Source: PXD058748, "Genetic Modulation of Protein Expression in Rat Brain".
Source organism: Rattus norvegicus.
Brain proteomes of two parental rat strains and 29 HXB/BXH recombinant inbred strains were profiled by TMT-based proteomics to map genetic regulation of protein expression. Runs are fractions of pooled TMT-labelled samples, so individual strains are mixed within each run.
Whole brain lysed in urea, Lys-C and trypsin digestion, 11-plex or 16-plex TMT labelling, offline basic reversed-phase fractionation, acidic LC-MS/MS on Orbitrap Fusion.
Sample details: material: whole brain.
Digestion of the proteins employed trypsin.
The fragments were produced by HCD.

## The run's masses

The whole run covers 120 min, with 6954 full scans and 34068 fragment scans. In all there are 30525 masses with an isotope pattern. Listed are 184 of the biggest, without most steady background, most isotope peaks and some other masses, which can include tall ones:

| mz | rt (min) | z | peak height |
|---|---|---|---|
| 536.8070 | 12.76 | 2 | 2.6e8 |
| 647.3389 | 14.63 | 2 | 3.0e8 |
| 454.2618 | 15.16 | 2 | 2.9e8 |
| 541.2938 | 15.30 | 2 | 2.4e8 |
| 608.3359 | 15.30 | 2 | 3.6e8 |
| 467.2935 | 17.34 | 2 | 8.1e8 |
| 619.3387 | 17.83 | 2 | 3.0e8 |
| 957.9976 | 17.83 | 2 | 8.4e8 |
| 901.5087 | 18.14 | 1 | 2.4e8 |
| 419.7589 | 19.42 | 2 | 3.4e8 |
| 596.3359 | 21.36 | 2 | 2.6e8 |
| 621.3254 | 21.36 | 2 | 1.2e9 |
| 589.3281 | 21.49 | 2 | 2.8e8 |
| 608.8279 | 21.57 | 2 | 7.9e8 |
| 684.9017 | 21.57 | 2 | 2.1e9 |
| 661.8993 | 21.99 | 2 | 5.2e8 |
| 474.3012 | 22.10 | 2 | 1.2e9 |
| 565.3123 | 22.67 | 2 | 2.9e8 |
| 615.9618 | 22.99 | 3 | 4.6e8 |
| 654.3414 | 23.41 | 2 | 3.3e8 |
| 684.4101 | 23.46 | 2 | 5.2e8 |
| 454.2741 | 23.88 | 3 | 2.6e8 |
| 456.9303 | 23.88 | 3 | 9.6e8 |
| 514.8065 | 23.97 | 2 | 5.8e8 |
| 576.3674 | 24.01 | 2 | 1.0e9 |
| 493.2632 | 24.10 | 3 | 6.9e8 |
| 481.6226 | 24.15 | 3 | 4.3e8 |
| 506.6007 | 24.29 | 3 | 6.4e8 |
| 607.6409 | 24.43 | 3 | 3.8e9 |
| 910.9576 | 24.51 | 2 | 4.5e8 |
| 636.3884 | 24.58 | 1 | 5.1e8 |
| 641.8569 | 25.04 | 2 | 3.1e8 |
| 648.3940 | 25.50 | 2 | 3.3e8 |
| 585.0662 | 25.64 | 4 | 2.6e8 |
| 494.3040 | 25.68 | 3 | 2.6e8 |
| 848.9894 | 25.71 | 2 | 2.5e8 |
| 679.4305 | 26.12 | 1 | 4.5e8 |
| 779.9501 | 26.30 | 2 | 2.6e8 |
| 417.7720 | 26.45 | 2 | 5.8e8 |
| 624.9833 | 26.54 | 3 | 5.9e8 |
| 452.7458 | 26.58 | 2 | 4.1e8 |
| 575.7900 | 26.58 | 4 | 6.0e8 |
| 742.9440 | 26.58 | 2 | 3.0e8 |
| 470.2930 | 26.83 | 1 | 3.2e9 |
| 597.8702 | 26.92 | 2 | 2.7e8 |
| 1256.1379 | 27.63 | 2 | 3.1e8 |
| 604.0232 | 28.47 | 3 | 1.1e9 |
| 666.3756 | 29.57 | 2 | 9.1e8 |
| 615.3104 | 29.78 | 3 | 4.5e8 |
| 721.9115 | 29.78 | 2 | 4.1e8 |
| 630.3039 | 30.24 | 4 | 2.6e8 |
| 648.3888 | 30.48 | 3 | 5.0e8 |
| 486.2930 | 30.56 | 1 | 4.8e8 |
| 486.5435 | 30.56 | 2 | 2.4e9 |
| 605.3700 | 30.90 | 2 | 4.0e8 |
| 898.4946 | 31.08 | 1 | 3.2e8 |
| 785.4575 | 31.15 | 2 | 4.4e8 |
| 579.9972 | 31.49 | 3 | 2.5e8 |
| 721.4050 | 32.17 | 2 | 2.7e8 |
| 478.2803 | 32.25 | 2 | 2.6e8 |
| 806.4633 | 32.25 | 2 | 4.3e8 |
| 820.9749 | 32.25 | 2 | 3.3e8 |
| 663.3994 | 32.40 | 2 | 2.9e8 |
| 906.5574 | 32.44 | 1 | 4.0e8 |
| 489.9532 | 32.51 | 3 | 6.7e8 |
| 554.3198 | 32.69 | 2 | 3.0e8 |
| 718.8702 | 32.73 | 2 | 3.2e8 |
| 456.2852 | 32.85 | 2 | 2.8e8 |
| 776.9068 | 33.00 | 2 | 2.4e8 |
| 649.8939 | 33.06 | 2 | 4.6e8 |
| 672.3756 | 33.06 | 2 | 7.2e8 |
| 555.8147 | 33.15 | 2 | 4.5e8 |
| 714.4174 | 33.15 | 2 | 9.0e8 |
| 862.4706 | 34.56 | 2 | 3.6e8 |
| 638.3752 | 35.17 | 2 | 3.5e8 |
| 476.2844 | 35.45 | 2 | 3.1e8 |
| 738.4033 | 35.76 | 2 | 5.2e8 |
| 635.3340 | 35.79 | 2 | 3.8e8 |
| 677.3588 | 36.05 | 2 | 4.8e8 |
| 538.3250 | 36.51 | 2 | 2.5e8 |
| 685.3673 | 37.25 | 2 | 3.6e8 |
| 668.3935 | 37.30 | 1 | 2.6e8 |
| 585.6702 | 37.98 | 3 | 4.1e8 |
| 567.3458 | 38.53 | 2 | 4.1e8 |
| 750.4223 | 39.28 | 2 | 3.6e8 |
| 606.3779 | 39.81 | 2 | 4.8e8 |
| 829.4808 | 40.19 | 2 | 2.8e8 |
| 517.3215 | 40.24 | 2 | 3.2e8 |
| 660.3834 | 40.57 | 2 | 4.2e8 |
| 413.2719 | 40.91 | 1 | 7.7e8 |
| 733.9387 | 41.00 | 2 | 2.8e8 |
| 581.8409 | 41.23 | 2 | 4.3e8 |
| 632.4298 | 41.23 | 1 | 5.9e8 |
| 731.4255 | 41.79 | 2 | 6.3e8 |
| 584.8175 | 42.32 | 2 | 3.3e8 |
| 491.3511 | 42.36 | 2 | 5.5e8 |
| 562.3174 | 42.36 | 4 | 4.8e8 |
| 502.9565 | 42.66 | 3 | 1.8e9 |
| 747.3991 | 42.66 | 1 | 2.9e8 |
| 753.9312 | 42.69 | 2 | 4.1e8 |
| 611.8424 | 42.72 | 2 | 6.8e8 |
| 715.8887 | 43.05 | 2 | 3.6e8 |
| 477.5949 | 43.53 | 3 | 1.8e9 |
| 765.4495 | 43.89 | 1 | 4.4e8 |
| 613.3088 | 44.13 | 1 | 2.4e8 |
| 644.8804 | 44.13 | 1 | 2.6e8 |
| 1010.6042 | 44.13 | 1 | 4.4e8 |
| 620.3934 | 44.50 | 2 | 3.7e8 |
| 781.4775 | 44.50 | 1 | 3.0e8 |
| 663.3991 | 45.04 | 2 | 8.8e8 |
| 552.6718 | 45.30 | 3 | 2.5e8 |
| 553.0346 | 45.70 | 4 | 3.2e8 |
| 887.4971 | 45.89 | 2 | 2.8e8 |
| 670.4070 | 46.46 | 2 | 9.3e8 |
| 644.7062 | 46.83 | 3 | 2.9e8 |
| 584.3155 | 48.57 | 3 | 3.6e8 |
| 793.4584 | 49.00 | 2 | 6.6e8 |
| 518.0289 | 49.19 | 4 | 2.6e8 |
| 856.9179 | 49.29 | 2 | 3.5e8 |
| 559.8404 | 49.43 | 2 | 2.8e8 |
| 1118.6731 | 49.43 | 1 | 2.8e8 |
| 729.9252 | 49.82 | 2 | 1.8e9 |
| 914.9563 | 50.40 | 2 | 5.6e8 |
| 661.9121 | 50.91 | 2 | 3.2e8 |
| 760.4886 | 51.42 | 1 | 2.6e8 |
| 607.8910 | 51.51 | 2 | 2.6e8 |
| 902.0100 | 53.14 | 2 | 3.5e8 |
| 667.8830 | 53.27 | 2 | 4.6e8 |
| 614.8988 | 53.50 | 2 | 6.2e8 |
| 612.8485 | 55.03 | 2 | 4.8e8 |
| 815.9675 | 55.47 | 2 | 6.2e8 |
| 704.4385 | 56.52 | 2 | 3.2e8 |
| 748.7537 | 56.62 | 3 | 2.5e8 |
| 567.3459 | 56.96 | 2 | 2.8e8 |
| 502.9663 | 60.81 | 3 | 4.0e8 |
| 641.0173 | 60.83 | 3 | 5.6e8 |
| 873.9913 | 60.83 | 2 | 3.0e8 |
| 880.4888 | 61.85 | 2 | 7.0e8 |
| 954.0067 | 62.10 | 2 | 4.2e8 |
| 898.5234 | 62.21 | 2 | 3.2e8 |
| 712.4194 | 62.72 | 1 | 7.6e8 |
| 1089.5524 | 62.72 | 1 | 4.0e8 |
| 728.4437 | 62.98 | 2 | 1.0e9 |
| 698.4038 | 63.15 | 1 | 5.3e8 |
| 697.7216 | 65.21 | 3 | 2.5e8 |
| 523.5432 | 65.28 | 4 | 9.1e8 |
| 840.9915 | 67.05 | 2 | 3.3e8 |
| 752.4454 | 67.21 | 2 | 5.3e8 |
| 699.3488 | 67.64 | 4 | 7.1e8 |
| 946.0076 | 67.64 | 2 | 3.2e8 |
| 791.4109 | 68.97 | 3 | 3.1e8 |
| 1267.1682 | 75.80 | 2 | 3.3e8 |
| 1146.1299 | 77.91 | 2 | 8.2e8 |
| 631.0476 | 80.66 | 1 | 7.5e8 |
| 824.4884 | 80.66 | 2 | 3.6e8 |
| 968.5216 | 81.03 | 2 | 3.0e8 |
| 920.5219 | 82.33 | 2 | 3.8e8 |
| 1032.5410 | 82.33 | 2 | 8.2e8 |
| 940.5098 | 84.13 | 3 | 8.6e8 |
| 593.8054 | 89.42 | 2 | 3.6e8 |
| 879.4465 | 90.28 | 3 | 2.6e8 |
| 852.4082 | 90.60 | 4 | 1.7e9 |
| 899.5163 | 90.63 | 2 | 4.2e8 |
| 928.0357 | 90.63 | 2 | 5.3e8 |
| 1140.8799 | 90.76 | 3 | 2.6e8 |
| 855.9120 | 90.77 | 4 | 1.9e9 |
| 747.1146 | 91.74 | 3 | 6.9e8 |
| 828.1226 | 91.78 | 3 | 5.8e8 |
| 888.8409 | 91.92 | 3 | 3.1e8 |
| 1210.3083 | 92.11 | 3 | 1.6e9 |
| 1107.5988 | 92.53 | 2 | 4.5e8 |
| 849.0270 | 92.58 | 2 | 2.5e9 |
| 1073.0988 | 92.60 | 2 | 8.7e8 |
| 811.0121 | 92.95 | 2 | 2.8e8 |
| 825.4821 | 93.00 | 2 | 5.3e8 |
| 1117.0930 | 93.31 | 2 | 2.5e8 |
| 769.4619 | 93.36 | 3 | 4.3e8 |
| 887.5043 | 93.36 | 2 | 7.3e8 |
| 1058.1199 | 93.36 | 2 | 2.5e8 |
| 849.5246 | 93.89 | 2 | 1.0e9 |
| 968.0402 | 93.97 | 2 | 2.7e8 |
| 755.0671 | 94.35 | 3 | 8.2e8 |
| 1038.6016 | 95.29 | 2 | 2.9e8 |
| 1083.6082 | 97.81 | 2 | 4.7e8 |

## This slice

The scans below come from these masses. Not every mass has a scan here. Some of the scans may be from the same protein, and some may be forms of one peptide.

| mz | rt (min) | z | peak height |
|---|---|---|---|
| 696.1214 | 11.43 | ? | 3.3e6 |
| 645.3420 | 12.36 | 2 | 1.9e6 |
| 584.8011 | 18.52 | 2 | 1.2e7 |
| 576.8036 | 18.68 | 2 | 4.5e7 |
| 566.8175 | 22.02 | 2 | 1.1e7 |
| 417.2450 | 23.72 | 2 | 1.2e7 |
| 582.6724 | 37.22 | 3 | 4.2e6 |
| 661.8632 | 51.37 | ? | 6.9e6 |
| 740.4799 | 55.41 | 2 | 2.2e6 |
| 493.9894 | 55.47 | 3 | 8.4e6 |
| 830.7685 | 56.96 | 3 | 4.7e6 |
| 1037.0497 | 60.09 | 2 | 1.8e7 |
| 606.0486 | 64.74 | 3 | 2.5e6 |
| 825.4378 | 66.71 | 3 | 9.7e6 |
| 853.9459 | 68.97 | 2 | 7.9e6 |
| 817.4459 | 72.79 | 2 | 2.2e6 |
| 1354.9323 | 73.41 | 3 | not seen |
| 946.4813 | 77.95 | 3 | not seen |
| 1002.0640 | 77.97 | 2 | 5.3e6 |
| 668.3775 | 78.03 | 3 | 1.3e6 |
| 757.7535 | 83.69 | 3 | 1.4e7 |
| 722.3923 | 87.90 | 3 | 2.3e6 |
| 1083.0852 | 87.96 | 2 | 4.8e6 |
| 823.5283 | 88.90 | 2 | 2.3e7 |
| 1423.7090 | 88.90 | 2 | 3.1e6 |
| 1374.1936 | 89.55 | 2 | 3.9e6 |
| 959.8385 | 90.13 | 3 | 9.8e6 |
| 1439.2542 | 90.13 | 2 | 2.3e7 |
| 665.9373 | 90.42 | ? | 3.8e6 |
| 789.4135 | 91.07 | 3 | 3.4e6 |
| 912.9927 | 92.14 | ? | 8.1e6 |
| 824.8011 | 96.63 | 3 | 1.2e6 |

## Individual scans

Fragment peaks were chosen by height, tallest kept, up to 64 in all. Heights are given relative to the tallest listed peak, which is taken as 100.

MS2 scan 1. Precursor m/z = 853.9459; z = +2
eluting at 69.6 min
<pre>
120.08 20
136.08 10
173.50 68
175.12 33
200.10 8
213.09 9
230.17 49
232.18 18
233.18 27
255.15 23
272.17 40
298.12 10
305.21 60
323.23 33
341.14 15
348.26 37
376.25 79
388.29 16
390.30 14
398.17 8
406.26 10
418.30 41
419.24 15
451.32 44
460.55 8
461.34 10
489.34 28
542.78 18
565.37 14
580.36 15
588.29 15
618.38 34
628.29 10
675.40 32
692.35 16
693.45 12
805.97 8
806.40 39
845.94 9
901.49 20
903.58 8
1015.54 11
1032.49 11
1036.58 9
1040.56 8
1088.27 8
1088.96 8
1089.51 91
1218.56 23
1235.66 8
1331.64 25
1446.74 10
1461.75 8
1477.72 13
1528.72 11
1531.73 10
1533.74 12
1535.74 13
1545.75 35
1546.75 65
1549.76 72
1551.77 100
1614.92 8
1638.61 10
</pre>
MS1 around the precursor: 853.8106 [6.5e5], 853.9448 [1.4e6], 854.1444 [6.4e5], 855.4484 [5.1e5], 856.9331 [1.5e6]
Annotated peaks: F immonium at 120.08, y1 at 175.12, y2-NH3 at 255.15, y2 at 272.17, cleaved tag at 305.21, internal PEN at 341.14, a1 at 348.26, b1 at 376.25, internal GPEN at 398.17, y3 at 419.24, a2 at 461.34, b2 at 489.34, b3 at 618.38, b4 at 675.40, y5 at 692.35, y6 at 806.40, b6 at 901.49, b7 at 1015.54, y8 at 1032.49, y9 at 1089.51, y10 at 1218.56, y11 at 1331.64
Candidates: {"[+304.2071]-ALEGPENC[+57.0215]LFPR": 0.99}
Protein: Neurobeachin (Nbea, A0A8I6AB61)

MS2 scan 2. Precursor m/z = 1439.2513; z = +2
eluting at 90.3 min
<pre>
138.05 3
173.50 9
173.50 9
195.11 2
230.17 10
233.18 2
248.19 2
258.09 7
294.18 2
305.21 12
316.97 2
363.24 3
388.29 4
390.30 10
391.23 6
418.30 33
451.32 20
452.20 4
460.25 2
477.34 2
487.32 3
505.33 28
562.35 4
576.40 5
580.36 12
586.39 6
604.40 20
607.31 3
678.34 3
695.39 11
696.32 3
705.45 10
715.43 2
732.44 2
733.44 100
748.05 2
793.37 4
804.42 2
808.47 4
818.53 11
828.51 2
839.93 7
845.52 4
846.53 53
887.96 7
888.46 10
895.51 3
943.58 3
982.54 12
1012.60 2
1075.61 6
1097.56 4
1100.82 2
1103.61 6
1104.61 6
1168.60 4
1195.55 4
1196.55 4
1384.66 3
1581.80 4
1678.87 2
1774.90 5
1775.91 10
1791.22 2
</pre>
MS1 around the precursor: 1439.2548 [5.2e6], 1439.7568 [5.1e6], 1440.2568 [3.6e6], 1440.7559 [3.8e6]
Annotated peaks: internal PP at 195.11, internal PC[+57.0215] at 258.09, internal PPV at 294.18, cleaved tag at 305.21, a1 at 390.30, internal PPPV at 391.23, b1 at 418.30, y1 at 451.32, internal PC[+57.0215]PP at 452.20, a2 at 477.34, b2-H2O at 487.32, b2 at 505.33, y2-H2O at 562.35, a3 at 576.40, y2 at 580.36, b3-H2O at 586.39, b3 at 604.40, internal PPPVSE at 607.31, y3 at 695.39, a4 at 705.45, b4-H2O at 715.43, b4 at 733.44, y4 at 808.47, a5 at 818.53, b5-H2O at 828.51, b5 at 846.53, y14++ at 887.96, y14++ isotope at 888.46, y5 at 895.51, b6 at 943.58, y6 at 982.54, a7 at 1075.61, y7 at 1097.56, b7 at 1103.61, b7 isotope at 1104.61, y8 at 1168.60, y14 at 1774.90, y14 isotope at 1775.91
Candidates: {"[+304.2071]-LSVEIPC[+57.0215]PPPVSEADSSIDEK[+304.2071]": 0.99}
Protein: Microtubule-associated protein 2 (Map2, P15146)

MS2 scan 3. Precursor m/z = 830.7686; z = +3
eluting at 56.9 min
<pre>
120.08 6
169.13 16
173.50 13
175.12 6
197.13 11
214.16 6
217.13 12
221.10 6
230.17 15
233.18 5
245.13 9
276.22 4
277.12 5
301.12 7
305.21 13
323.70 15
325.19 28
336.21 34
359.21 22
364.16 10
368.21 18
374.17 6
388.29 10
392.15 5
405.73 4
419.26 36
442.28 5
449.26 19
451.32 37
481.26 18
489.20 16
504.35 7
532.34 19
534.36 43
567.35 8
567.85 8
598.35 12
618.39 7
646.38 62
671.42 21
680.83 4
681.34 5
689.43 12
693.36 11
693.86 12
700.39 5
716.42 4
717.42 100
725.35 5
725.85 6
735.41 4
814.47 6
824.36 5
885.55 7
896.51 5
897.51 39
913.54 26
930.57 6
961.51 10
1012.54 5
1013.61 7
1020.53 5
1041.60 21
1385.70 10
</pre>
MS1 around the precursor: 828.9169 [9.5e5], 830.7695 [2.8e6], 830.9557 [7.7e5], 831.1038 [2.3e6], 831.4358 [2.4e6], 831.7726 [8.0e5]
Annotated peaks: F immonium at 120.08, internal PV-CO at 169.13, internal PV at 197.13, internal PF-CO at 217.13, internal PF at 245.13, internal FE at 277.12, cleaved tag at 305.21, internal PVQ at 325.19, y3-CH4SO++ at 336.21, internal PEH at 364.16, y3++ at 368.21, internal PFE at 374.17, internal FED at 392.15, b1 at 419.26, y5-CH4SO++ at 449.26, y1 at 451.32, y5++ at 481.26, internal PFED at 489.20, a2 at 504.35, b2 at 532.34, y2-CH4SO at 534.36, y2 at 598.35, a3 at 618.39, b3 at 646.38, y3-CH4SO at 671.42, a4 at 689.43, y9-CH4SO++ at 693.36, y9-CH4SO++ isotope at 693.86, b4-NH3 at 700.39, b4 at 717.42, y9++ at 725.35, y9++ isotope at 725.85, y3 at 735.41, b5 at 814.47, a6 at 885.55, b6-NH3 at 896.51, y5-CH4SO at 897.51, b6 at 913.54, y5 at 961.51, y6-CH4SO at 1012.54, a7 at 1013.61, b7 at 1041.60, y9-CH4SO at 1385.70
Candidates: {"[+304.2071]-NLNAPVQPFEDPEHM[+15.9949]K[+304.2071]": 0.99}
Protein: Prolow-density lipoprotein receptor-related protein 1 (Lrp1, G3V928)

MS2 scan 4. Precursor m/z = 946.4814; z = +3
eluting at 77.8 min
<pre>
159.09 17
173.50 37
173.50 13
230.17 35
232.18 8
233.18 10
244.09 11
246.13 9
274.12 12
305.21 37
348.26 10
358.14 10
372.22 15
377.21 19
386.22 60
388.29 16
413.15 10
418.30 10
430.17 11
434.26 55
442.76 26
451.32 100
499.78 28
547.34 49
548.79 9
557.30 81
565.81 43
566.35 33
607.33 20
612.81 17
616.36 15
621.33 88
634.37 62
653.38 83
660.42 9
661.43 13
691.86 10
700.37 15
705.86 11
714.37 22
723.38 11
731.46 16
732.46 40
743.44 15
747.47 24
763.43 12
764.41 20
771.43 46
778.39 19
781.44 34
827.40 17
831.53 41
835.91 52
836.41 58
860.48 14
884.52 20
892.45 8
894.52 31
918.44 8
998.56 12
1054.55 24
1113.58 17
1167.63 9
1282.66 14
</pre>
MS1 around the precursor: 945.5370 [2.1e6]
Annotated peaks: W immonium at 159.09, internal DQ at 244.09, internal LC[+57.0215]-CO at 246.13, internal LC[+57.0215] at 274.12, cleaved tag at 305.21, internal NDQ at 358.14, b4-H2O++ at 377.21, b4++ at 386.22, internal DQW at 430.17, b1 at 434.26, b5++ at 442.76, y1 at 451.32, b6++ at 499.78, b2 at 547.34, b7-NH3++ at 548.79, b7++ at 557.30, y2 at 566.35, b8-NH3++ at 612.81, b3-H2O at 616.36, b8++ at 621.33, b3 at 634.37, y3 at 653.38, b9++ at 714.37, a4 at 743.44, y4-H2O at 763.43, y4-NH3 at 764.41, b4 at 771.43, b10++ at 778.39, y4 at 781.44, b11-NH3++ at 827.40, b11++ at 835.91, b11++ isotope at 836.41, b5 at 884.52, b12++ at 892.45, y5 at 894.52, b6 at 998.56, y6 at 1054.55, b7 at 1113.58, y7 at 1167.63, y8 at 1282.66
Candidates: {"[+304.2071]-EISHLNDQWQDLC[+57.0215]LQSDK[+304.2071]": 0.99}
Protein: Spectrin repeat containing nuclear envelope protein 1 (Syne1, A0ABK0LEP2)

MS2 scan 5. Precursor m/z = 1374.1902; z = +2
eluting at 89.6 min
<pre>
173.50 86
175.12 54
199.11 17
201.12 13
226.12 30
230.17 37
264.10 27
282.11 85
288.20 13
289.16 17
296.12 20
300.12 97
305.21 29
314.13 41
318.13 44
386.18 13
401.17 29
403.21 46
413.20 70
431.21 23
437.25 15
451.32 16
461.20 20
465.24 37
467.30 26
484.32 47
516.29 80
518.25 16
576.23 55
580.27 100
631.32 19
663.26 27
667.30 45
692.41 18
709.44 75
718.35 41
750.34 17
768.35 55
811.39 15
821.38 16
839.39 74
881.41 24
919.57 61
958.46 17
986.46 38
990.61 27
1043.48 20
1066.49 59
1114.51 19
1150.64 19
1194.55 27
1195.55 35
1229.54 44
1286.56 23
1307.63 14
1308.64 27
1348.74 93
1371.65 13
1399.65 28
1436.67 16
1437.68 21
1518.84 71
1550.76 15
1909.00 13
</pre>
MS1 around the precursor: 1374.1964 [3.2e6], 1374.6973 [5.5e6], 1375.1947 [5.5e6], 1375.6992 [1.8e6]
Annotated peaks: y1 at 175.12, internal PT at 199.11, internal PQ at 226.12, y2 at 288.20, cleaved tag at 305.21, a1 at 437.25, b1 at 465.24, y4-NH3 at 467.30, y4 at 484.32, b2 at 580.27, b3 at 667.30, y6-NH3 at 692.41, y6 at 709.44, b4-H2O at 750.34, b4 at 768.35, a5 at 811.39, b5-H2O at 821.38, b5 at 839.39, y8 at 919.57, a6 at 958.46, b6 at 986.46, y9 at 990.61, b7 at 1043.48, b8 at 1114.51, y10 at 1150.64, b9 at 1229.54, b10 at 1286.56, y12 at 1348.74, a11 at 1371.65, b11 at 1399.65, y14 at 1518.84, y18 at 1909.00
Candidates: {"[+304.2071]-C[+57.0215]DSTAFGADGLPTC[+57.0215]APLPQPVLR": 0.99}
Protein: RCG46046 (Astn1, A6ID38)

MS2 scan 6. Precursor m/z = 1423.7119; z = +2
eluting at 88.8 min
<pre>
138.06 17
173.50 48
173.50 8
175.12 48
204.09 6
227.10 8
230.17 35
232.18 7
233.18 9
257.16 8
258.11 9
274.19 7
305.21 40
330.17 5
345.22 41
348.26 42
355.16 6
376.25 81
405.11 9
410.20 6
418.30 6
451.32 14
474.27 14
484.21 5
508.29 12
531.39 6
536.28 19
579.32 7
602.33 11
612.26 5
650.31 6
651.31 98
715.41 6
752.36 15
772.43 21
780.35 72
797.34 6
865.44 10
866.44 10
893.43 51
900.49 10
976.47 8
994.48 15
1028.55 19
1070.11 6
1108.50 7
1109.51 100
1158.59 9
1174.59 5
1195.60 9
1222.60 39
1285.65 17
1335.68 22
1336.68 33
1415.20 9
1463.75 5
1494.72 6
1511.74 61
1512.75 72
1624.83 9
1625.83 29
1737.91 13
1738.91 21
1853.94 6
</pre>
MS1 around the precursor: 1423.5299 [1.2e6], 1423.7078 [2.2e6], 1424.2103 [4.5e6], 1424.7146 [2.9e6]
Annotated peaks: y1 at 175.12, internal PE at 227.10, y2-NH3 at 257.16, internal EQ at 258.11, y2 at 274.19, cleaved tag at 305.21, internal LTD at 330.17, y3 at 345.22, a1 at 348.26, internal PEQ at 355.16, b1 at 376.25, internal C[+57.0215]DE at 405.11, y4 at 474.27, internal PEQE at 484.21, a2 at 508.29, b2 at 536.28, y5 at 602.33, internal PEQEQ at 612.26, b3 at 651.31, y6 at 715.41, a4 at 752.36, y7 at 772.43, b4 at 780.35, a5 at 865.44, a5 isotope at 866.44, b5 at 893.43, y8 at 900.49, b6-H2O at 976.47, b6 at 994.48, y9 at 1028.55, b7 at 1109.51, b8 at 1222.60, y11 at 1285.65, b9 at 1335.68, b9 isotope at 1336.68, prec-NH3++ at 1415.20, y13-NH3 at 1494.72, y13 at 1511.74, y13 isotope at 1512.75, y14 at 1624.83, y15 at 1737.91, y15 isotope at 1738.91
Candidates: {"[+304.2071]-AC[+57.0215]DELTDILPEQEQQGLQEAVR": 0.99}
Protein: Spectrin repeat containing nuclear envelope protein 1 (Syne1, A0ABK0LEP2)

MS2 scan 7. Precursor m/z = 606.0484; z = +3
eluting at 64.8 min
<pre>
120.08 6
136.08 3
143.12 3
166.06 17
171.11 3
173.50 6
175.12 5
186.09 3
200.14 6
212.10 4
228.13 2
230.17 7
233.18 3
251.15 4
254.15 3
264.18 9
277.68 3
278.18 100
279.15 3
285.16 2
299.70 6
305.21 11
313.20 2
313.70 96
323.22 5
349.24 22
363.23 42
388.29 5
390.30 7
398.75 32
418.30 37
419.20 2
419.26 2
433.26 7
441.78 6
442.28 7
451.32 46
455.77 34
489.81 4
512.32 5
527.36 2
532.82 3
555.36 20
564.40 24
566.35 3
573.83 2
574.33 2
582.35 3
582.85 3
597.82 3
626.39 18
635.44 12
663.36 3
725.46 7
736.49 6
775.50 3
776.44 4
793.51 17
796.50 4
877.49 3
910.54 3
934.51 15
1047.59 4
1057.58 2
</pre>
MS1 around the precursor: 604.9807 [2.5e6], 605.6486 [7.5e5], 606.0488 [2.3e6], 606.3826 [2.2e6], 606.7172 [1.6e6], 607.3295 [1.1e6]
Annotated peaks: internal AV-CO at 143.12, internal AV at 171.11, internal AN at 186.09, internal NI-CO at 200.14, internal NI at 228.13, b2++ at 278.18, internal VAN at 285.16, cleaved tag at 305.21, b3++ at 313.70, b4++ at 363.23, a1 at 390.30, b5++ at 398.75, b1 at 418.30, y1 at 451.32, b6++ at 455.77, b7++ at 512.32, a2 at 527.36, b2 at 555.36, y2 at 564.40, b9-H2O++ at 582.35, b9-H2O++ isotope at 582.85, b3 at 626.39, y3 at 635.44, b4 at 725.46, y4 at 736.49, y5-H2O at 775.50, y5 at 793.51, b5 at 796.50, b6 at 910.54
Candidates: {"[+304.2071]-IHAVANIGTALK[+304.2071]": 0.99}
Protein: Spectrin repeat containing nuclear envelope protein 1 (Syne1, A0ABK0LEP2)

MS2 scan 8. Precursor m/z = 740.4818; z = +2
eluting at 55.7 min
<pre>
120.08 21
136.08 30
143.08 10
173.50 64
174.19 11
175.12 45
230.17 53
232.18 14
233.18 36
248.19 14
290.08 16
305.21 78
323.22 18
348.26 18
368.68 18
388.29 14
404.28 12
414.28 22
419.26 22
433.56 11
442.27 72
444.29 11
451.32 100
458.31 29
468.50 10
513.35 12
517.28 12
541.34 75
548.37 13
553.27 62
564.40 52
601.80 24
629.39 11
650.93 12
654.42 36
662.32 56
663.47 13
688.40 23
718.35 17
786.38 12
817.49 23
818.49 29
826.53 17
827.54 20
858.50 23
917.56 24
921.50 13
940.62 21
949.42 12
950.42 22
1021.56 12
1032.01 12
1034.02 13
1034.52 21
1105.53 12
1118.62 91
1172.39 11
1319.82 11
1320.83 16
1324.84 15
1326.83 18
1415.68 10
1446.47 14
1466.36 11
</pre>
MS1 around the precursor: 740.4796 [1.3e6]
Annotated peaks: Y immonium at 136.08, cleaved tag at 305.21, a1 at 414.28, b1 at 442.27, y1 at 451.32, a2 at 513.35, b2 at 541.34, y2 at 564.40, b3 at 654.42, y3 at 663.47, b4 at 817.49, y4 at 826.53
Candidates: {"[+304.2071]-HVIYVLK[+304.2071]": 0.99}
Protein: Alpha-tubulin N-acetyltransferase 1 (Atat1, Q6MG11)

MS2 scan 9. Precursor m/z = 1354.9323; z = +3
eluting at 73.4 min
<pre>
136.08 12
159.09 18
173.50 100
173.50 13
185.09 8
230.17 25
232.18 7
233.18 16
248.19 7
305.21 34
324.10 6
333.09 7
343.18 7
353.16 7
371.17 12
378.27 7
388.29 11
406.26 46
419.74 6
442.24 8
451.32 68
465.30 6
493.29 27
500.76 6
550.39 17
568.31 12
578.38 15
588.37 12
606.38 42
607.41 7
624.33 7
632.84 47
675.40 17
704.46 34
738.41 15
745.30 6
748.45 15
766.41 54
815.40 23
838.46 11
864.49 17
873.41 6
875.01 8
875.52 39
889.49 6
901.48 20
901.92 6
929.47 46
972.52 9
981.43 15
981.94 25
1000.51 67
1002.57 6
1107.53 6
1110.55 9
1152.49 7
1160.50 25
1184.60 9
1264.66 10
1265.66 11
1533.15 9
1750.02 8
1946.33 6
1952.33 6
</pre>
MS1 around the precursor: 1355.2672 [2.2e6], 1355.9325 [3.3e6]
Annotated peaks: Y immonium at 136.08, W immonium at 159.09, internal PS at 185.09, cleaved tag at 305.21, internal C[+57.0215]Y at 324.10, internal C[+57.0215]DG at 333.09, internal PSW-H2O at 353.16, internal PSW at 371.17, a1 at 378.27, b1 at 406.26, y1 at 451.32, a2 at 465.30, b2 at 493.29, y2 at 550.39, y7++ at 568.31, a3 at 578.38, b3-H2O at 588.37, b3 at 606.38, y3 at 607.41, y8++ at 632.84, y4 at 704.46, a4 at 738.41, internal PSWVC[+57.0215]D at 745.30, b4 at 766.41, y11++ at 815.40, y5 at 864.49, a5 at 901.48, b5 at 929.47, a6 at 972.52, y14++ at 981.43, y14++ isotope at 981.94, b6 at 1000.51, b8 at 1184.60, y8 at 1264.66, y8 isotope at 1265.66
Candidates: {"[+304.2071]-TSLC[+57.0215]YAPSWVC[+57.0215]DGANDC[+57.0215]GDYSDERDC[+57.0215]PGVK[+304.2071]": 0.99}
Protein: Prolow-density lipoprotein receptor-related protein 1 (Lrp1, G3V928)

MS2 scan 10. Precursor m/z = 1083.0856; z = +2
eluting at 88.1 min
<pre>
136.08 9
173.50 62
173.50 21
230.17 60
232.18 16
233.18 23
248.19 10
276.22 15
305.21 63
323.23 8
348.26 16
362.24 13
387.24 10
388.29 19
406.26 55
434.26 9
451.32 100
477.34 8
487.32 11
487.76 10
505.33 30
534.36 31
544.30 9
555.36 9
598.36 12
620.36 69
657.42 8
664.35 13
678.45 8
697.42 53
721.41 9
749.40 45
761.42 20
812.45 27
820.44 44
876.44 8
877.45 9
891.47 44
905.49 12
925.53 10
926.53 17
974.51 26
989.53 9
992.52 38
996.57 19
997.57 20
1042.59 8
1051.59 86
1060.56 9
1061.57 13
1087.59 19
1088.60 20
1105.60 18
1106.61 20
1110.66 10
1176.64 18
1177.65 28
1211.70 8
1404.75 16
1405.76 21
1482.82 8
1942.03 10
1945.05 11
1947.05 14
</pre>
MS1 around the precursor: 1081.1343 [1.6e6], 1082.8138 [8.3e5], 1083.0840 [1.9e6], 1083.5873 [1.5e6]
Annotated peaks: Y immonium at 136.08, cleaved tag at 305.21, b1 at 406.26, y1 at 451.32, a2 at 477.34, b2-H2O at 487.32, b2 at 505.33, y2-CH4SO at 534.36, y2 at 598.36, b3 at 620.36, y3-CH4SO at 697.42, a4 at 721.41, b4 at 749.40, y3 at 761.42, y4-CH4SO at 812.45, b5 at 820.44, y4 at 876.44, y4 isotope at 877.45, b6 at 891.47, y5-CH4SO at 925.53, b7-H2O at 974.51, y5 at 989.53, b7 at 992.52, y6-CH4SO at 996.57, y6-CH4SO isotope at 997.57, y6 at 1060.56, b8-H2O at 1087.59, b8-H2O isotope at 1088.60, b8 at 1105.60, b8 isotope at 1106.61, b9 at 1176.64, b11 at 1404.75, b11 isotope at 1405.76
Candidates: {"[+304.2071]-TVDEAATLALDYM[+15.9949]K[+304.2071]": 0.99}
Protein: Isoaspartyl peptidase/L-asparaginase (Asrgl1, Q8VI04)

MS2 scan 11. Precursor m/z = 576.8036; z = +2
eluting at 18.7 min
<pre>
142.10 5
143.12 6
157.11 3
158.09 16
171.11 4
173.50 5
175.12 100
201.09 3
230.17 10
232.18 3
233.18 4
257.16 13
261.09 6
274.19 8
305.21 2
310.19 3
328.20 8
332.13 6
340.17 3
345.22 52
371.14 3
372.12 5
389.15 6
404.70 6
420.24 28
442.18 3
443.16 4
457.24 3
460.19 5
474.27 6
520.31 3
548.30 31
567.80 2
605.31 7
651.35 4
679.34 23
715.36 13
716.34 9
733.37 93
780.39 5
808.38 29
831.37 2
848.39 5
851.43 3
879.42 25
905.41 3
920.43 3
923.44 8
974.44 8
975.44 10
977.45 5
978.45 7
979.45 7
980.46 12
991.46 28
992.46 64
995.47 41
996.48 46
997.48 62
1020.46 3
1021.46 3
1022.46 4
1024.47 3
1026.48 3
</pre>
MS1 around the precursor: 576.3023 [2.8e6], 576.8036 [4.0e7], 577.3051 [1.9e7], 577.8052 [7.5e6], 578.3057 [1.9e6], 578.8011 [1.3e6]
Annotated peaks: internal AV-CO at 143.12, y1-H2O at 157.11, y1-NH3 at 158.09, internal AV at 171.11, y1 at 175.12, internal EA at 201.09, y2-NH3 at 257.16, internal ME at 261.09, y2 at 274.19, cleaved tag at 305.21, y3-NH3 at 328.20, internal MEA at 332.13, y3 at 345.22, internal QME-H2O at 371.14, internal QME at 389.15, b1 at 420.24, y4-NH3 at 457.24, internal QMEA at 460.19, y4 at 474.27, a2 at 520.31, b2 at 548.30, prec-H2O++ at 567.80, y5 at 605.31, a3 at 651.35, b3 at 679.34, y6-H2O at 715.36, y6-NH3 at 716.34, y6 at 733.37, a4 at 780.39, b4 at 808.38, a5 at 851.43, b5 at 879.42
Candidates: {"[+304.2071]-DQMEAVR": 0.99}
Protein: A-type potassium channel modulatory protein DPP6 (Dpp6, P46101)

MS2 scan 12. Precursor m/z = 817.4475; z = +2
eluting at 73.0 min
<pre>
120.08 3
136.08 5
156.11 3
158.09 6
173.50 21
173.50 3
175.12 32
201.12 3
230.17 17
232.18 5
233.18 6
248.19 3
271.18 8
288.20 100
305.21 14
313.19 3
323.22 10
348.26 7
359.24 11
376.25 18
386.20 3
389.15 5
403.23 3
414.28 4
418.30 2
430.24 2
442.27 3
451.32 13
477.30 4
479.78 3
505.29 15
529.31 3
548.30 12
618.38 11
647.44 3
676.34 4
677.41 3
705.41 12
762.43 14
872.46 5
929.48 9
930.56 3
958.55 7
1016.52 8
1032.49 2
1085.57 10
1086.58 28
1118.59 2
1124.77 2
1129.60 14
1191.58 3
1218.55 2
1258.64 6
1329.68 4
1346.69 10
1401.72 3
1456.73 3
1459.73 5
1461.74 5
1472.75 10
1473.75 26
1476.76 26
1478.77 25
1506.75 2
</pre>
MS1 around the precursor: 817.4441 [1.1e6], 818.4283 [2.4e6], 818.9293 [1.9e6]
Annotated peaks: y1-NH3 at 158.09, y1 at 175.12, internal LS at 201.12, y2-NH3 at 271.18, y2 at 288.20, cleaved tag at 305.21, a1 at 348.26, b1 at 376.25, y3-NH3 at 386.20, internal C[+57.0215]LD at 389.15, y3 at 403.23, a2 at 477.30, b2 at 505.29, b3 at 618.38, y5 at 676.34, a4 at 677.41, b4 at 705.41, b5 at 762.43, y7 at 872.46, y8 at 929.48, a7 at 930.56, b7 at 958.55, y9 at 1016.52, b8 at 1118.59, y10 at 1129.60, y11 at 1258.64, b10 at 1346.69
Candidates: {"[+304.2071]-AELSGPVC[+57.0215]LDLR": 0.99}
Protein: Spectrin repeat containing nuclear envelope protein 1 (Syne1, A0ABK0LEP2)

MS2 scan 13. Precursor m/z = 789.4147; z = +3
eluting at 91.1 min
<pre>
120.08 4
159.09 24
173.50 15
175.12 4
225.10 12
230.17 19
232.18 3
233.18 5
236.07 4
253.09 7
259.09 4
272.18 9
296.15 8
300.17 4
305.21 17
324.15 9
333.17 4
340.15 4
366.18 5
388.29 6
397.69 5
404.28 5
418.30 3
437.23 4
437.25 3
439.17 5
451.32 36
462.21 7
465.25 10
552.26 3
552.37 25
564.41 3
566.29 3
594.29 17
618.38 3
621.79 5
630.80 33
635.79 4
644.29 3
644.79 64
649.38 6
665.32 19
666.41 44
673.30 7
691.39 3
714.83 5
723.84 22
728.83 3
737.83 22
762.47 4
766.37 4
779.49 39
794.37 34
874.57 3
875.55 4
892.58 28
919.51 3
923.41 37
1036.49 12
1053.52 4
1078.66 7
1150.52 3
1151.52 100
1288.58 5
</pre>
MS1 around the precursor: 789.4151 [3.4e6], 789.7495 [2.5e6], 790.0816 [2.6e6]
Annotated peaks: W immonium at 159.09, internal DH-CO at 225.10, internal DH at 253.09, internal EE at 259.09, internal WL-CO at 272.18, internal HW-CO at 296.15, internal WL at 300.17, cleaved tag at 305.21, internal HW at 324.15, internal LDH at 366.18, internal HWL at 437.23, a1 at 437.25, internal DHW at 439.17, y1 at 451.32, b1 at 465.25, internal LDHW at 552.26, y2 at 552.37, a2 at 566.29, b2 at 594.29, b8-H2O++ at 635.79, b8++ at 644.79, y3-NH3 at 649.38, b3 at 665.32, y3 at 666.41, b9-H2O++ at 728.83, b9++ at 737.83, y4-NH3 at 762.47, a4 at 766.37, y4 at 779.49, b4 at 794.37, y5-H2O at 874.57, y5-NH3 at 875.55, y5 at 892.58, b5 at 923.41, b6 at 1036.49, y6 at 1078.66, b7 at 1151.52, b8 at 1288.58
Candidates: {"[+304.2071]-C[+57.0215]EAEELDHWLLNTK[+304.2071]": 0.99}
Protein: Spectrin repeat containing nuclear envelope protein 1 (Syne1, A0ABK0LEP2)

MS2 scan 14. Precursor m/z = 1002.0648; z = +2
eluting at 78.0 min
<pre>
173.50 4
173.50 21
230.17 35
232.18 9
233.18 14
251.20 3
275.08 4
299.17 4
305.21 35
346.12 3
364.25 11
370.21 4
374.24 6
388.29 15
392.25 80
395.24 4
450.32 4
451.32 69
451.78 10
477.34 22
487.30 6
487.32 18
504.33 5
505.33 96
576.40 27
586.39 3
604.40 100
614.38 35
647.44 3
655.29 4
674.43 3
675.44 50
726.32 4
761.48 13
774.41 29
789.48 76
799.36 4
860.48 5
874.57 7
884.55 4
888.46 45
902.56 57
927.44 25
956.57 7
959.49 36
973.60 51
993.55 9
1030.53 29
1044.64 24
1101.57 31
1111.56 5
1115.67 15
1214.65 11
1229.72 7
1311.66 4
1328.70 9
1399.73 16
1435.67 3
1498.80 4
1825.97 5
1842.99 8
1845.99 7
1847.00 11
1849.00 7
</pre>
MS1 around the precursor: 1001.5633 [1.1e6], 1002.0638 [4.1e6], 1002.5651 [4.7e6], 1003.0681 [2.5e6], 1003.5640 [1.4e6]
Annotated peaks: internal NC[+57.0215] at 275.08, internal ANL at 299.17, cleaved tag at 305.21, internal ANC[+57.0215] at 346.12, a1 at 364.25, internal ANLA at 370.21, b1 at 392.25, y1 at 451.32, a2 at 477.34, b2-H2O at 487.32, b2 at 505.33, a3 at 576.40, b3-H2O at 586.39, b3 at 604.40, y2 at 614.38, a4 at 647.44, b4 at 675.44, a5 at 761.48, y3 at 774.41, b5 at 789.48, a6 at 874.57, b6-H2O at 884.55, y4 at 888.46, b6 at 902.56, b7-NH3 at 956.57, y5 at 959.49, b7 at 973.60, prec-NH3++ at 993.55, y6 at 1030.53, b8 at 1044.64, y7 at 1101.57, b9 at 1115.67, y8 at 1214.65, b10 at 1229.72, y9-NH3 at 1311.66, y9 at 1328.70, y10 at 1399.73, y11 at 1498.80
Candidates: {"[+304.2071]-SLVANLAAANC[+57.0215]YK[+304.2071]": 0.99}
Protein: Adenosine kinase (Adk, Q64640)

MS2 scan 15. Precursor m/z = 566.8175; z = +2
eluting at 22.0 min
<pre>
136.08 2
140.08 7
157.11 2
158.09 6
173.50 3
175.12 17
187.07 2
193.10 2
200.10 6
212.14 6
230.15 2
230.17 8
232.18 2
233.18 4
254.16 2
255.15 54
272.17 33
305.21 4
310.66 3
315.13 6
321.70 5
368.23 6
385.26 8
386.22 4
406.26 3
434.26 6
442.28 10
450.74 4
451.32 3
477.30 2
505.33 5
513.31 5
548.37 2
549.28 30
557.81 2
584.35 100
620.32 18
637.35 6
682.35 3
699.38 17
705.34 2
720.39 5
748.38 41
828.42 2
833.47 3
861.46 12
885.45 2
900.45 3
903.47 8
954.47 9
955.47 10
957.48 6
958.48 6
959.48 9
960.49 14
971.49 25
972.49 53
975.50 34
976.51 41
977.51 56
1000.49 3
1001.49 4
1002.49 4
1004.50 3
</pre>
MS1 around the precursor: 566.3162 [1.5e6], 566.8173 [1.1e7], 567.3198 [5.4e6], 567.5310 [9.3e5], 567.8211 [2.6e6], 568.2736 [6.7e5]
Annotated peaks: y1-H2O at 157.11, y1-NH3 at 158.09, y1 at 175.12, internal DA at 187.07, internal AQ at 200.10, y2-H2O at 254.16, y2-NH3 at 255.15, y2 at 272.17, cleaved tag at 305.21, internal DAQ at 315.13, y3-NH3 at 368.23, y3 at 385.26, a1 at 406.26, b1 at 434.26, y4 at 513.31, b2 at 549.28, prec-H2O++ at 557.81, y5 at 584.35, b3 at 620.32, y6-NH3 at 682.35, y6 at 699.38, a4 at 720.39, b4 at 748.38, a5 at 833.47, b5 at 861.46
Candidates: {"[+304.2071]-EDAQLPR": 0.99}
Protein: Smap2 protein (Smap2, B1WBX6)

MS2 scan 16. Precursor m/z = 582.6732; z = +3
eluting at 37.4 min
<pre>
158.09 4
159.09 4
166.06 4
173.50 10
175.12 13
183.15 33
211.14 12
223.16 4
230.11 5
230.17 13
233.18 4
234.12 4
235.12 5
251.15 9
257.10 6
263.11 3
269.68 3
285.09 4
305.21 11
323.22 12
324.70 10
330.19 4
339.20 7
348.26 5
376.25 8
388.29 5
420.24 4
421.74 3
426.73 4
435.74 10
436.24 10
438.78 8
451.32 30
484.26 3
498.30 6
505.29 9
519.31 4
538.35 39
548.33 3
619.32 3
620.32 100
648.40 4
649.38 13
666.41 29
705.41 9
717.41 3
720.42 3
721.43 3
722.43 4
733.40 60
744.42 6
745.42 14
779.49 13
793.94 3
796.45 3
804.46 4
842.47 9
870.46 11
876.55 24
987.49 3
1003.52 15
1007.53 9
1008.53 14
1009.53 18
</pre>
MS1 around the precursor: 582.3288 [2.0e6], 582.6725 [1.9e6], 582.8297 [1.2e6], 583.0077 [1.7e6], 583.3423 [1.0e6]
Annotated peaks: internal PL-CO at 183.15, internal PL at 211.14, internal LH-CO at 223.16, internal HP at 235.12, internal LH at 251.15, y2++ at 269.68, cleaved tag at 305.21, y3-H2O++ at 324.70, internal PLQ at 339.20, a1 at 348.26, b1 at 376.25, b5-H2O++ at 426.73, b5++ at 435.74, b5++ isotope at 436.24, y5++ at 438.78, y1 at 451.32, b6++ at 484.26, y6-H2O++ at 498.30, b2 at 505.29, y2 at 538.35, b3 at 620.32, y3-H2O at 648.40, y3-NH3 at 649.38, y3 at 666.41, a4 at 705.41, b4 at 733.40, y4 at 779.49, a5 at 842.47, b5 at 870.46, y5 at 876.55
Candidates: {"[+304.2071]-AEDLHPLQSK[+304.2071]": 0.99}
Protein: Spectrin repeat containing nuclear envelope protein 1 (Syne1, A0ABK0LEP2)

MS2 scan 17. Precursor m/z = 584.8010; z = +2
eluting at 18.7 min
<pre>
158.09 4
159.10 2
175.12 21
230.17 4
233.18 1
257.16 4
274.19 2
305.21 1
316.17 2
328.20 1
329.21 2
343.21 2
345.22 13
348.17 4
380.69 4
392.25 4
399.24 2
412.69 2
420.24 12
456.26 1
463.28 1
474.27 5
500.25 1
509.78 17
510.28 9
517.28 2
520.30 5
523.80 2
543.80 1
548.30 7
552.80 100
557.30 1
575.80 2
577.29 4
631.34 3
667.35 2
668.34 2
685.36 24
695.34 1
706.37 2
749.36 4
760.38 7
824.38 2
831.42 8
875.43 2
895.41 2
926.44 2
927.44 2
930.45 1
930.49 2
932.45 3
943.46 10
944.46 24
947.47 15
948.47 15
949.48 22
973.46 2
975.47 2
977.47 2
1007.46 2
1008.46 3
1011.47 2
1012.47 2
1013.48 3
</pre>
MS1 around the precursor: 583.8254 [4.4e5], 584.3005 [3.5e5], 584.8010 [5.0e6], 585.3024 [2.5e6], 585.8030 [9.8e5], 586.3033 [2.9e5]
Against scan 11, this peptide measures about 15.99 Da heavier. The peaks in common include that scan's b1, b2, y1, y2, y3 and y4. Moved by the same mass: that scan's b3 to 695.34, b4 to 824.38, b5 to 895.41, y6 to 749.36.
Annotated peaks: y1-NH3 at 158.09, y1 at 175.12, y2-NH3 at 257.16, y2 at 274.19, cleaved tag at 305.21, y3-NH3 at 328.20, y3 at 345.22, a1 at 392.25, b1 at 420.24, y4-H2O at 456.26, y4 at 474.27, a2 at 520.30, b2 at 548.30, prec-CH4SO++ at 552.80, y5-CH4SO at 557.30, prec-H2O++ at 575.80, b3-CH4SO at 631.34, y6-CH4SO at 685.36, b3 at 695.34, y6 at 749.36, b4-CH4SO at 760.38, b4 at 824.38, b5-CH4SO at 831.42, b5 at 895.41, b6-CH4SO at 930.49
Candidates: {"[+304.2071]-DQM[+15.9949]EAVR": 0.99}
Protein: A-type potassium channel modulatory protein DPP6 (Dpp6, P46101)

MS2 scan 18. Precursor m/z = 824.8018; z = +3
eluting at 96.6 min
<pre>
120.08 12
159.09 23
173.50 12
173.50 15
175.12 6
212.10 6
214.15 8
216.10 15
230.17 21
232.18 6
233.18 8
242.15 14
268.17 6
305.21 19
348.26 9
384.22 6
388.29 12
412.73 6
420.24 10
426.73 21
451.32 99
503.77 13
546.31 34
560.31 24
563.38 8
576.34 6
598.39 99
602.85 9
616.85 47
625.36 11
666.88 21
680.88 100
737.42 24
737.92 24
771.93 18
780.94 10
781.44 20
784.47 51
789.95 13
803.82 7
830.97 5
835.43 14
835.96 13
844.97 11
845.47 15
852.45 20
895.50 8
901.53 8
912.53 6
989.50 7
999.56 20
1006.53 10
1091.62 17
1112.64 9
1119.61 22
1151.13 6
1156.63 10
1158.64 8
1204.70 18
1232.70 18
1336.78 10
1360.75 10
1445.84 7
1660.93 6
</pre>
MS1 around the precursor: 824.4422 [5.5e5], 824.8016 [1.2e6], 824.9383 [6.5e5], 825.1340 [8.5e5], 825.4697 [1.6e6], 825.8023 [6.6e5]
Annotated peaks: F immonium at 120.08, W immonium at 159.09, internal LQ-CO at 214.15, internal SQ at 216.10, internal LQ at 242.15, internal PGI at 268.17, cleaved tag at 305.21, y3-NH3++ at 384.22, b1 at 420.24, b4++ at 426.73, y1 at 451.32, b6++ at 503.77, b7++ at 560.31, b2 at 576.34, y2 at 598.39, b8++ at 616.85, b9++ at 680.88, b10++ at 737.42, b10++ isotope at 737.92, b11-H2O++ at 771.93, b11++ at 780.94, y3 at 784.47, b4-NH3 at 835.43, b12-H2O++ at 835.96, b12++ at 844.97, b12++ isotope at 845.47, b4 at 852.45, y4-NH3 at 895.50, y4 at 912.53, b6-NH3 at 989.50, y5 at 999.56, b6 at 1006.53, a7 at 1091.62, y6 at 1112.64, b7 at 1119.61, a8 at 1204.70, b8 at 1232.70, b9 at 1360.75
Candidates: {"[+304.2071]-DRFEPGILQLSQWFK[+304.2071]": 0.99}
Protein: Prostaglandin reductase 2 (Ptgr2, Q5BK81)

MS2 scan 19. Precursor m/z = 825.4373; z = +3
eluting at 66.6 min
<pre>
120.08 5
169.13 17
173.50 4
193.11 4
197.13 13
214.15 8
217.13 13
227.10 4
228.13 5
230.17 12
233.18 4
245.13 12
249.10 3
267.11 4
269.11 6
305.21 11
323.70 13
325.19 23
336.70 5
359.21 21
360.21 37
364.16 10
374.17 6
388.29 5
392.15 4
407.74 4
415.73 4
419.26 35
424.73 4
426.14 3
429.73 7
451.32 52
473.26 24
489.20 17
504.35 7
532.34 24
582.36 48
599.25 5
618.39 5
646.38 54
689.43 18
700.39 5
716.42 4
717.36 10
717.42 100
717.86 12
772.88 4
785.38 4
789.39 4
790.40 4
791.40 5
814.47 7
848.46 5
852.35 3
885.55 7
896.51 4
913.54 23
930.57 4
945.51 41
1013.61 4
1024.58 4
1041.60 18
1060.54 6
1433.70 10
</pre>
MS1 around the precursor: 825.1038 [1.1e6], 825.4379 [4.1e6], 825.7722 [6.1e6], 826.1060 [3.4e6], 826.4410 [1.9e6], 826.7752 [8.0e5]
Relative to scan 3, the neutral mass is about 15.99 Da lighter. Shared peaks include scan 3's b1, b2, b3, b4, b5, b6, b7 and y1. Shifted by that mass, divided by the ion's charge: scan 3's y2 to 582.36, y3++ to 360.21, y5 to 945.51, y5++ to 473.26, y9++ to 717.36.
Annotated peaks: F immonium at 120.08, internal PV-CO at 169.13, internal PV at 197.13, internal PF-CO at 217.13, internal PE at 227.10, internal LN at 228.13, internal PF at 245.13, internal EH-H2O at 249.10, internal EH at 267.11, internal HM at 269.11, cleaved tag at 305.21, internal PVQ at 325.19, y3++ at 360.21, internal PEH at 364.16, internal PFE at 374.17, internal FED at 392.15, y4-H2O++ at 415.73, b1 at 419.26, y4++ at 424.73, y1 at 451.32, y5++ at 473.26, internal PFED at 489.20, a2 at 504.35, b2 at 532.34, y2 at 582.36, a3 at 618.39, b3 at 646.38, a4 at 689.43, b4-NH3 at 700.39, y9++ at 717.36, b4 at 717.42, y9++ isotope at 717.86, y10-NH3++ at 772.88, b5 at 814.47, y4 at 848.46, a6 at 885.55, b6-NH3 at 896.51, b6 at 913.54, y5 at 945.51, a7 at 1013.61, b7-NH3 at 1024.58, b7 at 1041.60, y6 at 1060.54, y9 at 1433.70
Candidates: {"[+304.2071]-NLNAPVQPFEDPEHMK[+304.2071]": 0.99}
Protein: Prolow-density lipoprotein receptor-related protein 1 (Lrp1, G3V928)

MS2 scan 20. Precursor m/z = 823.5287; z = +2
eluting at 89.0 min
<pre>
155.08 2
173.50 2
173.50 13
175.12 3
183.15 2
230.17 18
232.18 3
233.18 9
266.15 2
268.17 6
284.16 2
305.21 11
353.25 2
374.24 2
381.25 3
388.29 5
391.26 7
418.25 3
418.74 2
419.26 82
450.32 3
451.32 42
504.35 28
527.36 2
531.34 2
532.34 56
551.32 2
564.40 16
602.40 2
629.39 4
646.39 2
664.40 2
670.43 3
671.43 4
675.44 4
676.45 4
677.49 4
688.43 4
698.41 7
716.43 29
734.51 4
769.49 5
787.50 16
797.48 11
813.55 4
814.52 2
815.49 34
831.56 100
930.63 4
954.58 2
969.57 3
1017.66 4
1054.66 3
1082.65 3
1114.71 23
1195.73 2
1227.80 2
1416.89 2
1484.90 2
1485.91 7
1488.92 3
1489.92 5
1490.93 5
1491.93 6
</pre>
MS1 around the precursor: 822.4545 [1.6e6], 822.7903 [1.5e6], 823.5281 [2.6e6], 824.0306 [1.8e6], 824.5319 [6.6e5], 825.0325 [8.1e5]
Annotated peaks: internal PG at 155.08, internal PSV-H2O at 266.15, internal PGL at 268.17, internal PSV at 284.16, cleaved tag at 305.21, internal PGLL at 381.25, a1 at 391.26, b1 at 419.26, y1 at 451.32, a2 at 504.35, b2 at 532.34, internal PSVPGL at 551.32, y2 at 564.40, b3 at 629.39, y3 at 677.49, a4 at 688.43, b4-H2O at 698.41, b4 at 716.43, y4 at 734.51, a5 at 787.50, b5-H2O at 797.48, prec-H2O++ at 814.52, b5 at 815.49, y5 at 831.56, y6 at 930.63, b7 at 969.57, y7 at 1017.66, a8 at 1054.66, b8 at 1082.65, y8 at 1114.71, b9 at 1195.73, y9 at 1227.80
Candidates: {"[+304.2071]-NLPSVPGLLK[+304.2071]": 0.99}
Protein: Amine oxidase [flavin-containing] A (Maoa, P21396)

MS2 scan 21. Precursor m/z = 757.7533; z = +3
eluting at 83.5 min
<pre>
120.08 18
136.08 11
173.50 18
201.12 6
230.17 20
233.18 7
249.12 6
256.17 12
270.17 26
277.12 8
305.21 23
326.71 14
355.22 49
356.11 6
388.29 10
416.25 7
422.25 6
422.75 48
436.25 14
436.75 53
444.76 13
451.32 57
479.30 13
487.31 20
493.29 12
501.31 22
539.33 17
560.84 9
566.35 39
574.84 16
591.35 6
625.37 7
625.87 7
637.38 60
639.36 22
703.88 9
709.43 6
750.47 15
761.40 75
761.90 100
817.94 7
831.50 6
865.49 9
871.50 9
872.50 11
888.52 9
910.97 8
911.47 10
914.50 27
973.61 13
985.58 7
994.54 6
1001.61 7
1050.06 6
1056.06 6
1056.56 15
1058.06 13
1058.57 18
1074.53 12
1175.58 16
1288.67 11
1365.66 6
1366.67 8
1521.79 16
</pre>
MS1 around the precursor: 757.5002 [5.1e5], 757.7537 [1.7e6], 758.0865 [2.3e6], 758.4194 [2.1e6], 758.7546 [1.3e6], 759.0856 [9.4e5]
Annotated peaks: F immonium at 120.08, cleaved tag at 305.21, b4++ at 416.25, b5-NH3++ at 436.25, b5++ at 444.76, y1 at 451.32, b6++ at 501.31, y2 at 566.35, b7++ at 574.84, y3 at 637.38, b8++ at 639.36, b9++ at 703.88, y4 at 750.47, b10++ at 761.40, b10++ isotope at 761.90, b11++ at 817.94, b4 at 831.50, y5 at 865.49, b5-NH3 at 871.50, b5 at 888.52, b13++ at 910.97, b13++ isotope at 911.47, a6 at 973.61, y6 at 994.54, b6 at 1001.61, b10 at 1521.79
Candidates: {"[+304.2071]-REIQGLFEEDIADK[+304.2071]": 0.99}
Protein: Microtubule-associated protein 2 (Map2, P15146)

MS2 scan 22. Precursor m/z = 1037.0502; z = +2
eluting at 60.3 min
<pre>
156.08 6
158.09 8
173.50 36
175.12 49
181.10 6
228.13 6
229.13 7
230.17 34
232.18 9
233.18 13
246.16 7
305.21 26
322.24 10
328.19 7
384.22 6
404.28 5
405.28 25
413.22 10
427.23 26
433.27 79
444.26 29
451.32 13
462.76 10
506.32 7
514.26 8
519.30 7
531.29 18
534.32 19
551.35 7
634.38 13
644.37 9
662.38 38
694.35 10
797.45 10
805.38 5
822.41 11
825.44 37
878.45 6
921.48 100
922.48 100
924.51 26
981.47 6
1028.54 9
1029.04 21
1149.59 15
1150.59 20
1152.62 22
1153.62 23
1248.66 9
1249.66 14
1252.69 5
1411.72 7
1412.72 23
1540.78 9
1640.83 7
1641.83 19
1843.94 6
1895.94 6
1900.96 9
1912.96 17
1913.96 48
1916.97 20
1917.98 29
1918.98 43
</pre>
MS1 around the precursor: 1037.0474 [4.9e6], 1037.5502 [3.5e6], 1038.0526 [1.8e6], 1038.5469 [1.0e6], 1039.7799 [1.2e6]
Annotated peaks: y1-NH3 at 158.09, y1 at 175.12, internal VQ at 228.13, y2-NH3 at 229.13, y2 at 246.16, cleaved tag at 305.21, internal VLD at 328.19, a1 at 405.28, y4-NH3 at 427.23, b1 at 433.27, y4 at 444.26, a2 at 506.32, y5-NH3 at 514.26, y5 at 531.29, b2 at 534.32, a3 at 634.38, b3-H2O at 644.37, b3 at 662.38, y6 at 694.35, a4 at 797.45, y7-NH3 at 805.38, y7 at 822.41, b4 at 825.44, y8 at 921.48, y8 isotope at 922.48, b5 at 924.51, prec-NH3++ at 1028.54, prec-NH3++ isotope at 1029.04, y10 at 1149.59, y10 isotope at 1150.59, b7 at 1152.62, b7 isotope at 1153.62, y11 at 1248.66, y11 isotope at 1249.66, y12 at 1411.72, y14 at 1640.83
Candidates: {"[+304.2071]-QTQYVLDVQYSPTAR": 0.99}
Protein: Cell adhesion molecule 4 (Cadm4, Q1WIM1)

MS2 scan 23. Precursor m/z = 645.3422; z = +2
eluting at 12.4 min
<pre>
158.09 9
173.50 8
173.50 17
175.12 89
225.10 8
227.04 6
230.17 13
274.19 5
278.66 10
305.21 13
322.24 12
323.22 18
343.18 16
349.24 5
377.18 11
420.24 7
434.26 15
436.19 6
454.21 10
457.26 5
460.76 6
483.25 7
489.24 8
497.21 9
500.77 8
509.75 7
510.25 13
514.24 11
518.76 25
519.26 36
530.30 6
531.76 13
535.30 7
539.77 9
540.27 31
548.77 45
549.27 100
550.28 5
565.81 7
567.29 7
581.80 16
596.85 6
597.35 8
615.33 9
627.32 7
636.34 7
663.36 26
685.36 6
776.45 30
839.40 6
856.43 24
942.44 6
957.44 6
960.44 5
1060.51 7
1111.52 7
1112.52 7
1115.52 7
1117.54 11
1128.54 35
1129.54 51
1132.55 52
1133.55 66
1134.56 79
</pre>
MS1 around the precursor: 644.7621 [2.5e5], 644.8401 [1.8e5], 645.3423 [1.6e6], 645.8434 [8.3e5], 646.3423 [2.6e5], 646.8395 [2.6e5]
Annotated peaks: y1-NH3 at 158.09, y1 at 175.12, cleaved tag at 305.21, y3 at 377.18, b1 at 434.26, b5++ at 457.26, y4-NH3 at 497.21, b6++ at 500.77, y4 at 514.24, b2 at 535.30, y5 at 627.32, prec-H2O++ at 636.34, b3 at 663.36, b4 at 776.45, y7-NH3 at 839.40, y7 at 856.43
Candidates: {"[+304.2071]-ETQLHSDR": 0.99}
Protein: Spectrin repeat containing nuclear envelope protein 1 (Syne1, A0ABK0LEP2)

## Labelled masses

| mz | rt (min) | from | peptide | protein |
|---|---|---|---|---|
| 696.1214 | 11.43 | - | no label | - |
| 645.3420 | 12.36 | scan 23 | [+304.2071]-ETQLHSDR | Syne1 |
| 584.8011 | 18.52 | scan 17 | [+304.2071]-DQM[+15.9949]EAVR | Dpp6 |
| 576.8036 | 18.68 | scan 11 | [+304.2071]-DQMEAVR | Dpp6 |
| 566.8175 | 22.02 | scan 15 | [+304.2071]-EDAQLPR | Smap2 |
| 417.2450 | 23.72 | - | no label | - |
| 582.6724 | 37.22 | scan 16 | [+304.2071]-AEDLHPLQSK[+304.2071] | Syne1 |
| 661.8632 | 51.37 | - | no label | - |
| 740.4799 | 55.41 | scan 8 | [+304.2071]-HVIYVLK[+304.2071] | Atat1 |
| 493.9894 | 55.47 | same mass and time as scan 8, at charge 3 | [+304.2071]-HVIYVLK[+304.2071] | Atat1 |
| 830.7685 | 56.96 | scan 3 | [+304.2071]-NLNAPVQPFEDPEHM[+15.9949]K[+304.2071] | Lrp1 |
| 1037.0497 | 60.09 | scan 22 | [+304.2071]-QTQYVLDVQYSPTAR | Cadm4 |
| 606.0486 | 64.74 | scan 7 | [+304.2071]-IHAVANIGTALK[+304.2071] | Syne1 |
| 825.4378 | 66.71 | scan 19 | [+304.2071]-NLNAPVQPFEDPEHMK[+304.2071] | Lrp1 |
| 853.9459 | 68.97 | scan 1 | [+304.2071]-ALEGPENC[+57.0215]LFPR | Nbea |
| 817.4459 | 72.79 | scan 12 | [+304.2071]-AELSGPVC[+57.0215]LDLR | Syne1 |
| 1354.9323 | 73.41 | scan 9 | [+304.2071]-TSLC[+57.0215]YAPSWVC[+57.0215]DGANDC[+57.0215]GDYSDERDC[+57.0215]PGVK[+304.2071] | Lrp1 |
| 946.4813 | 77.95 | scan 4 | [+304.2071]-EISHLNDQWQDLC[+57.0215]LQSDK[+304.2071] | Syne1 |
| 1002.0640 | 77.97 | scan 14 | [+304.2071]-SLVANLAAANC[+57.0215]YK[+304.2071] | Adk |
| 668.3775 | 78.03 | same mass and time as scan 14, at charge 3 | [+304.2071]-SLVANLAAANC[+57.0215]YK[+304.2071] | Adk |
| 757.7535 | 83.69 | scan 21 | [+304.2071]-REIQGLFEEDIADK[+304.2071] | Map2 |
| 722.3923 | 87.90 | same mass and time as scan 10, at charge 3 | [+304.2071]-TVDEAATLALDYM[+15.9949]K[+304.2071] | Asrgl1 |
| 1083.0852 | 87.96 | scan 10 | [+304.2071]-TVDEAATLALDYM[+15.9949]K[+304.2071] | Asrgl1 |
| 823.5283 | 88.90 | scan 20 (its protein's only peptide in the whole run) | [+304.2071]-NLPSVPGLLK[+304.2071] | Maoa (rests on one peptide) |
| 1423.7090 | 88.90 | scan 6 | [+304.2071]-AC[+57.0215]DELTDILPEQEQQGLQEAVR | Syne1 |
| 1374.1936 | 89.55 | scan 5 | [+304.2071]-C[+57.0215]DSTAFGADGLPTC[+57.0215]APLPQPVLR | Astn1 |
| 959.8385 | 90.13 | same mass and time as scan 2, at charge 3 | [+304.2071]-LSVEIPC[+57.0215]PPPVSEADSSIDEK[+304.2071] | Map2 |
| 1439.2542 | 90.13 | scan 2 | [+304.2071]-LSVEIPC[+57.0215]PPPVSEADSSIDEK[+304.2071] | Map2 |
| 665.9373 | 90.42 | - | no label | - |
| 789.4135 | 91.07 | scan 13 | [+304.2071]-C[+57.0215]EAEELDHWLLNTK[+304.2071] | Syne1 |
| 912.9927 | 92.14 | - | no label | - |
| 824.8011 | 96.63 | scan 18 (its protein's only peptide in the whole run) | [+304.2071]-DRFEPGILQLSQWFK[+304.2071] | Ptgr2 (rests on one peptide) |

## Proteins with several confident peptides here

- Scans 2 and 21: 2 peptides of Microtubule-associated protein 2 (Map2, P15146). These scans cover residues 531-544 and 1176-1196 of its 1861 residues.
- Scans 3, 9 and 19: 2 peptides of Prolow-density lipoprotein receptor-related protein 1 (Lrp1, G3V928). These scans cover residues 2220-2235 and 2664-2693 of its 4545 residues.
- Scans 4, 6, 7, 12, 13, 16 and 23: 7 peptides of Spectrin repeat containing nuclear envelope protein 1 (Syne1, A0ABK0LEP2). These scans cover residues 86-97, 971-992, 1824-1833, 4198-4215, 4893-4904, 6093-6106 and 6662-6669 of its 8820 residues.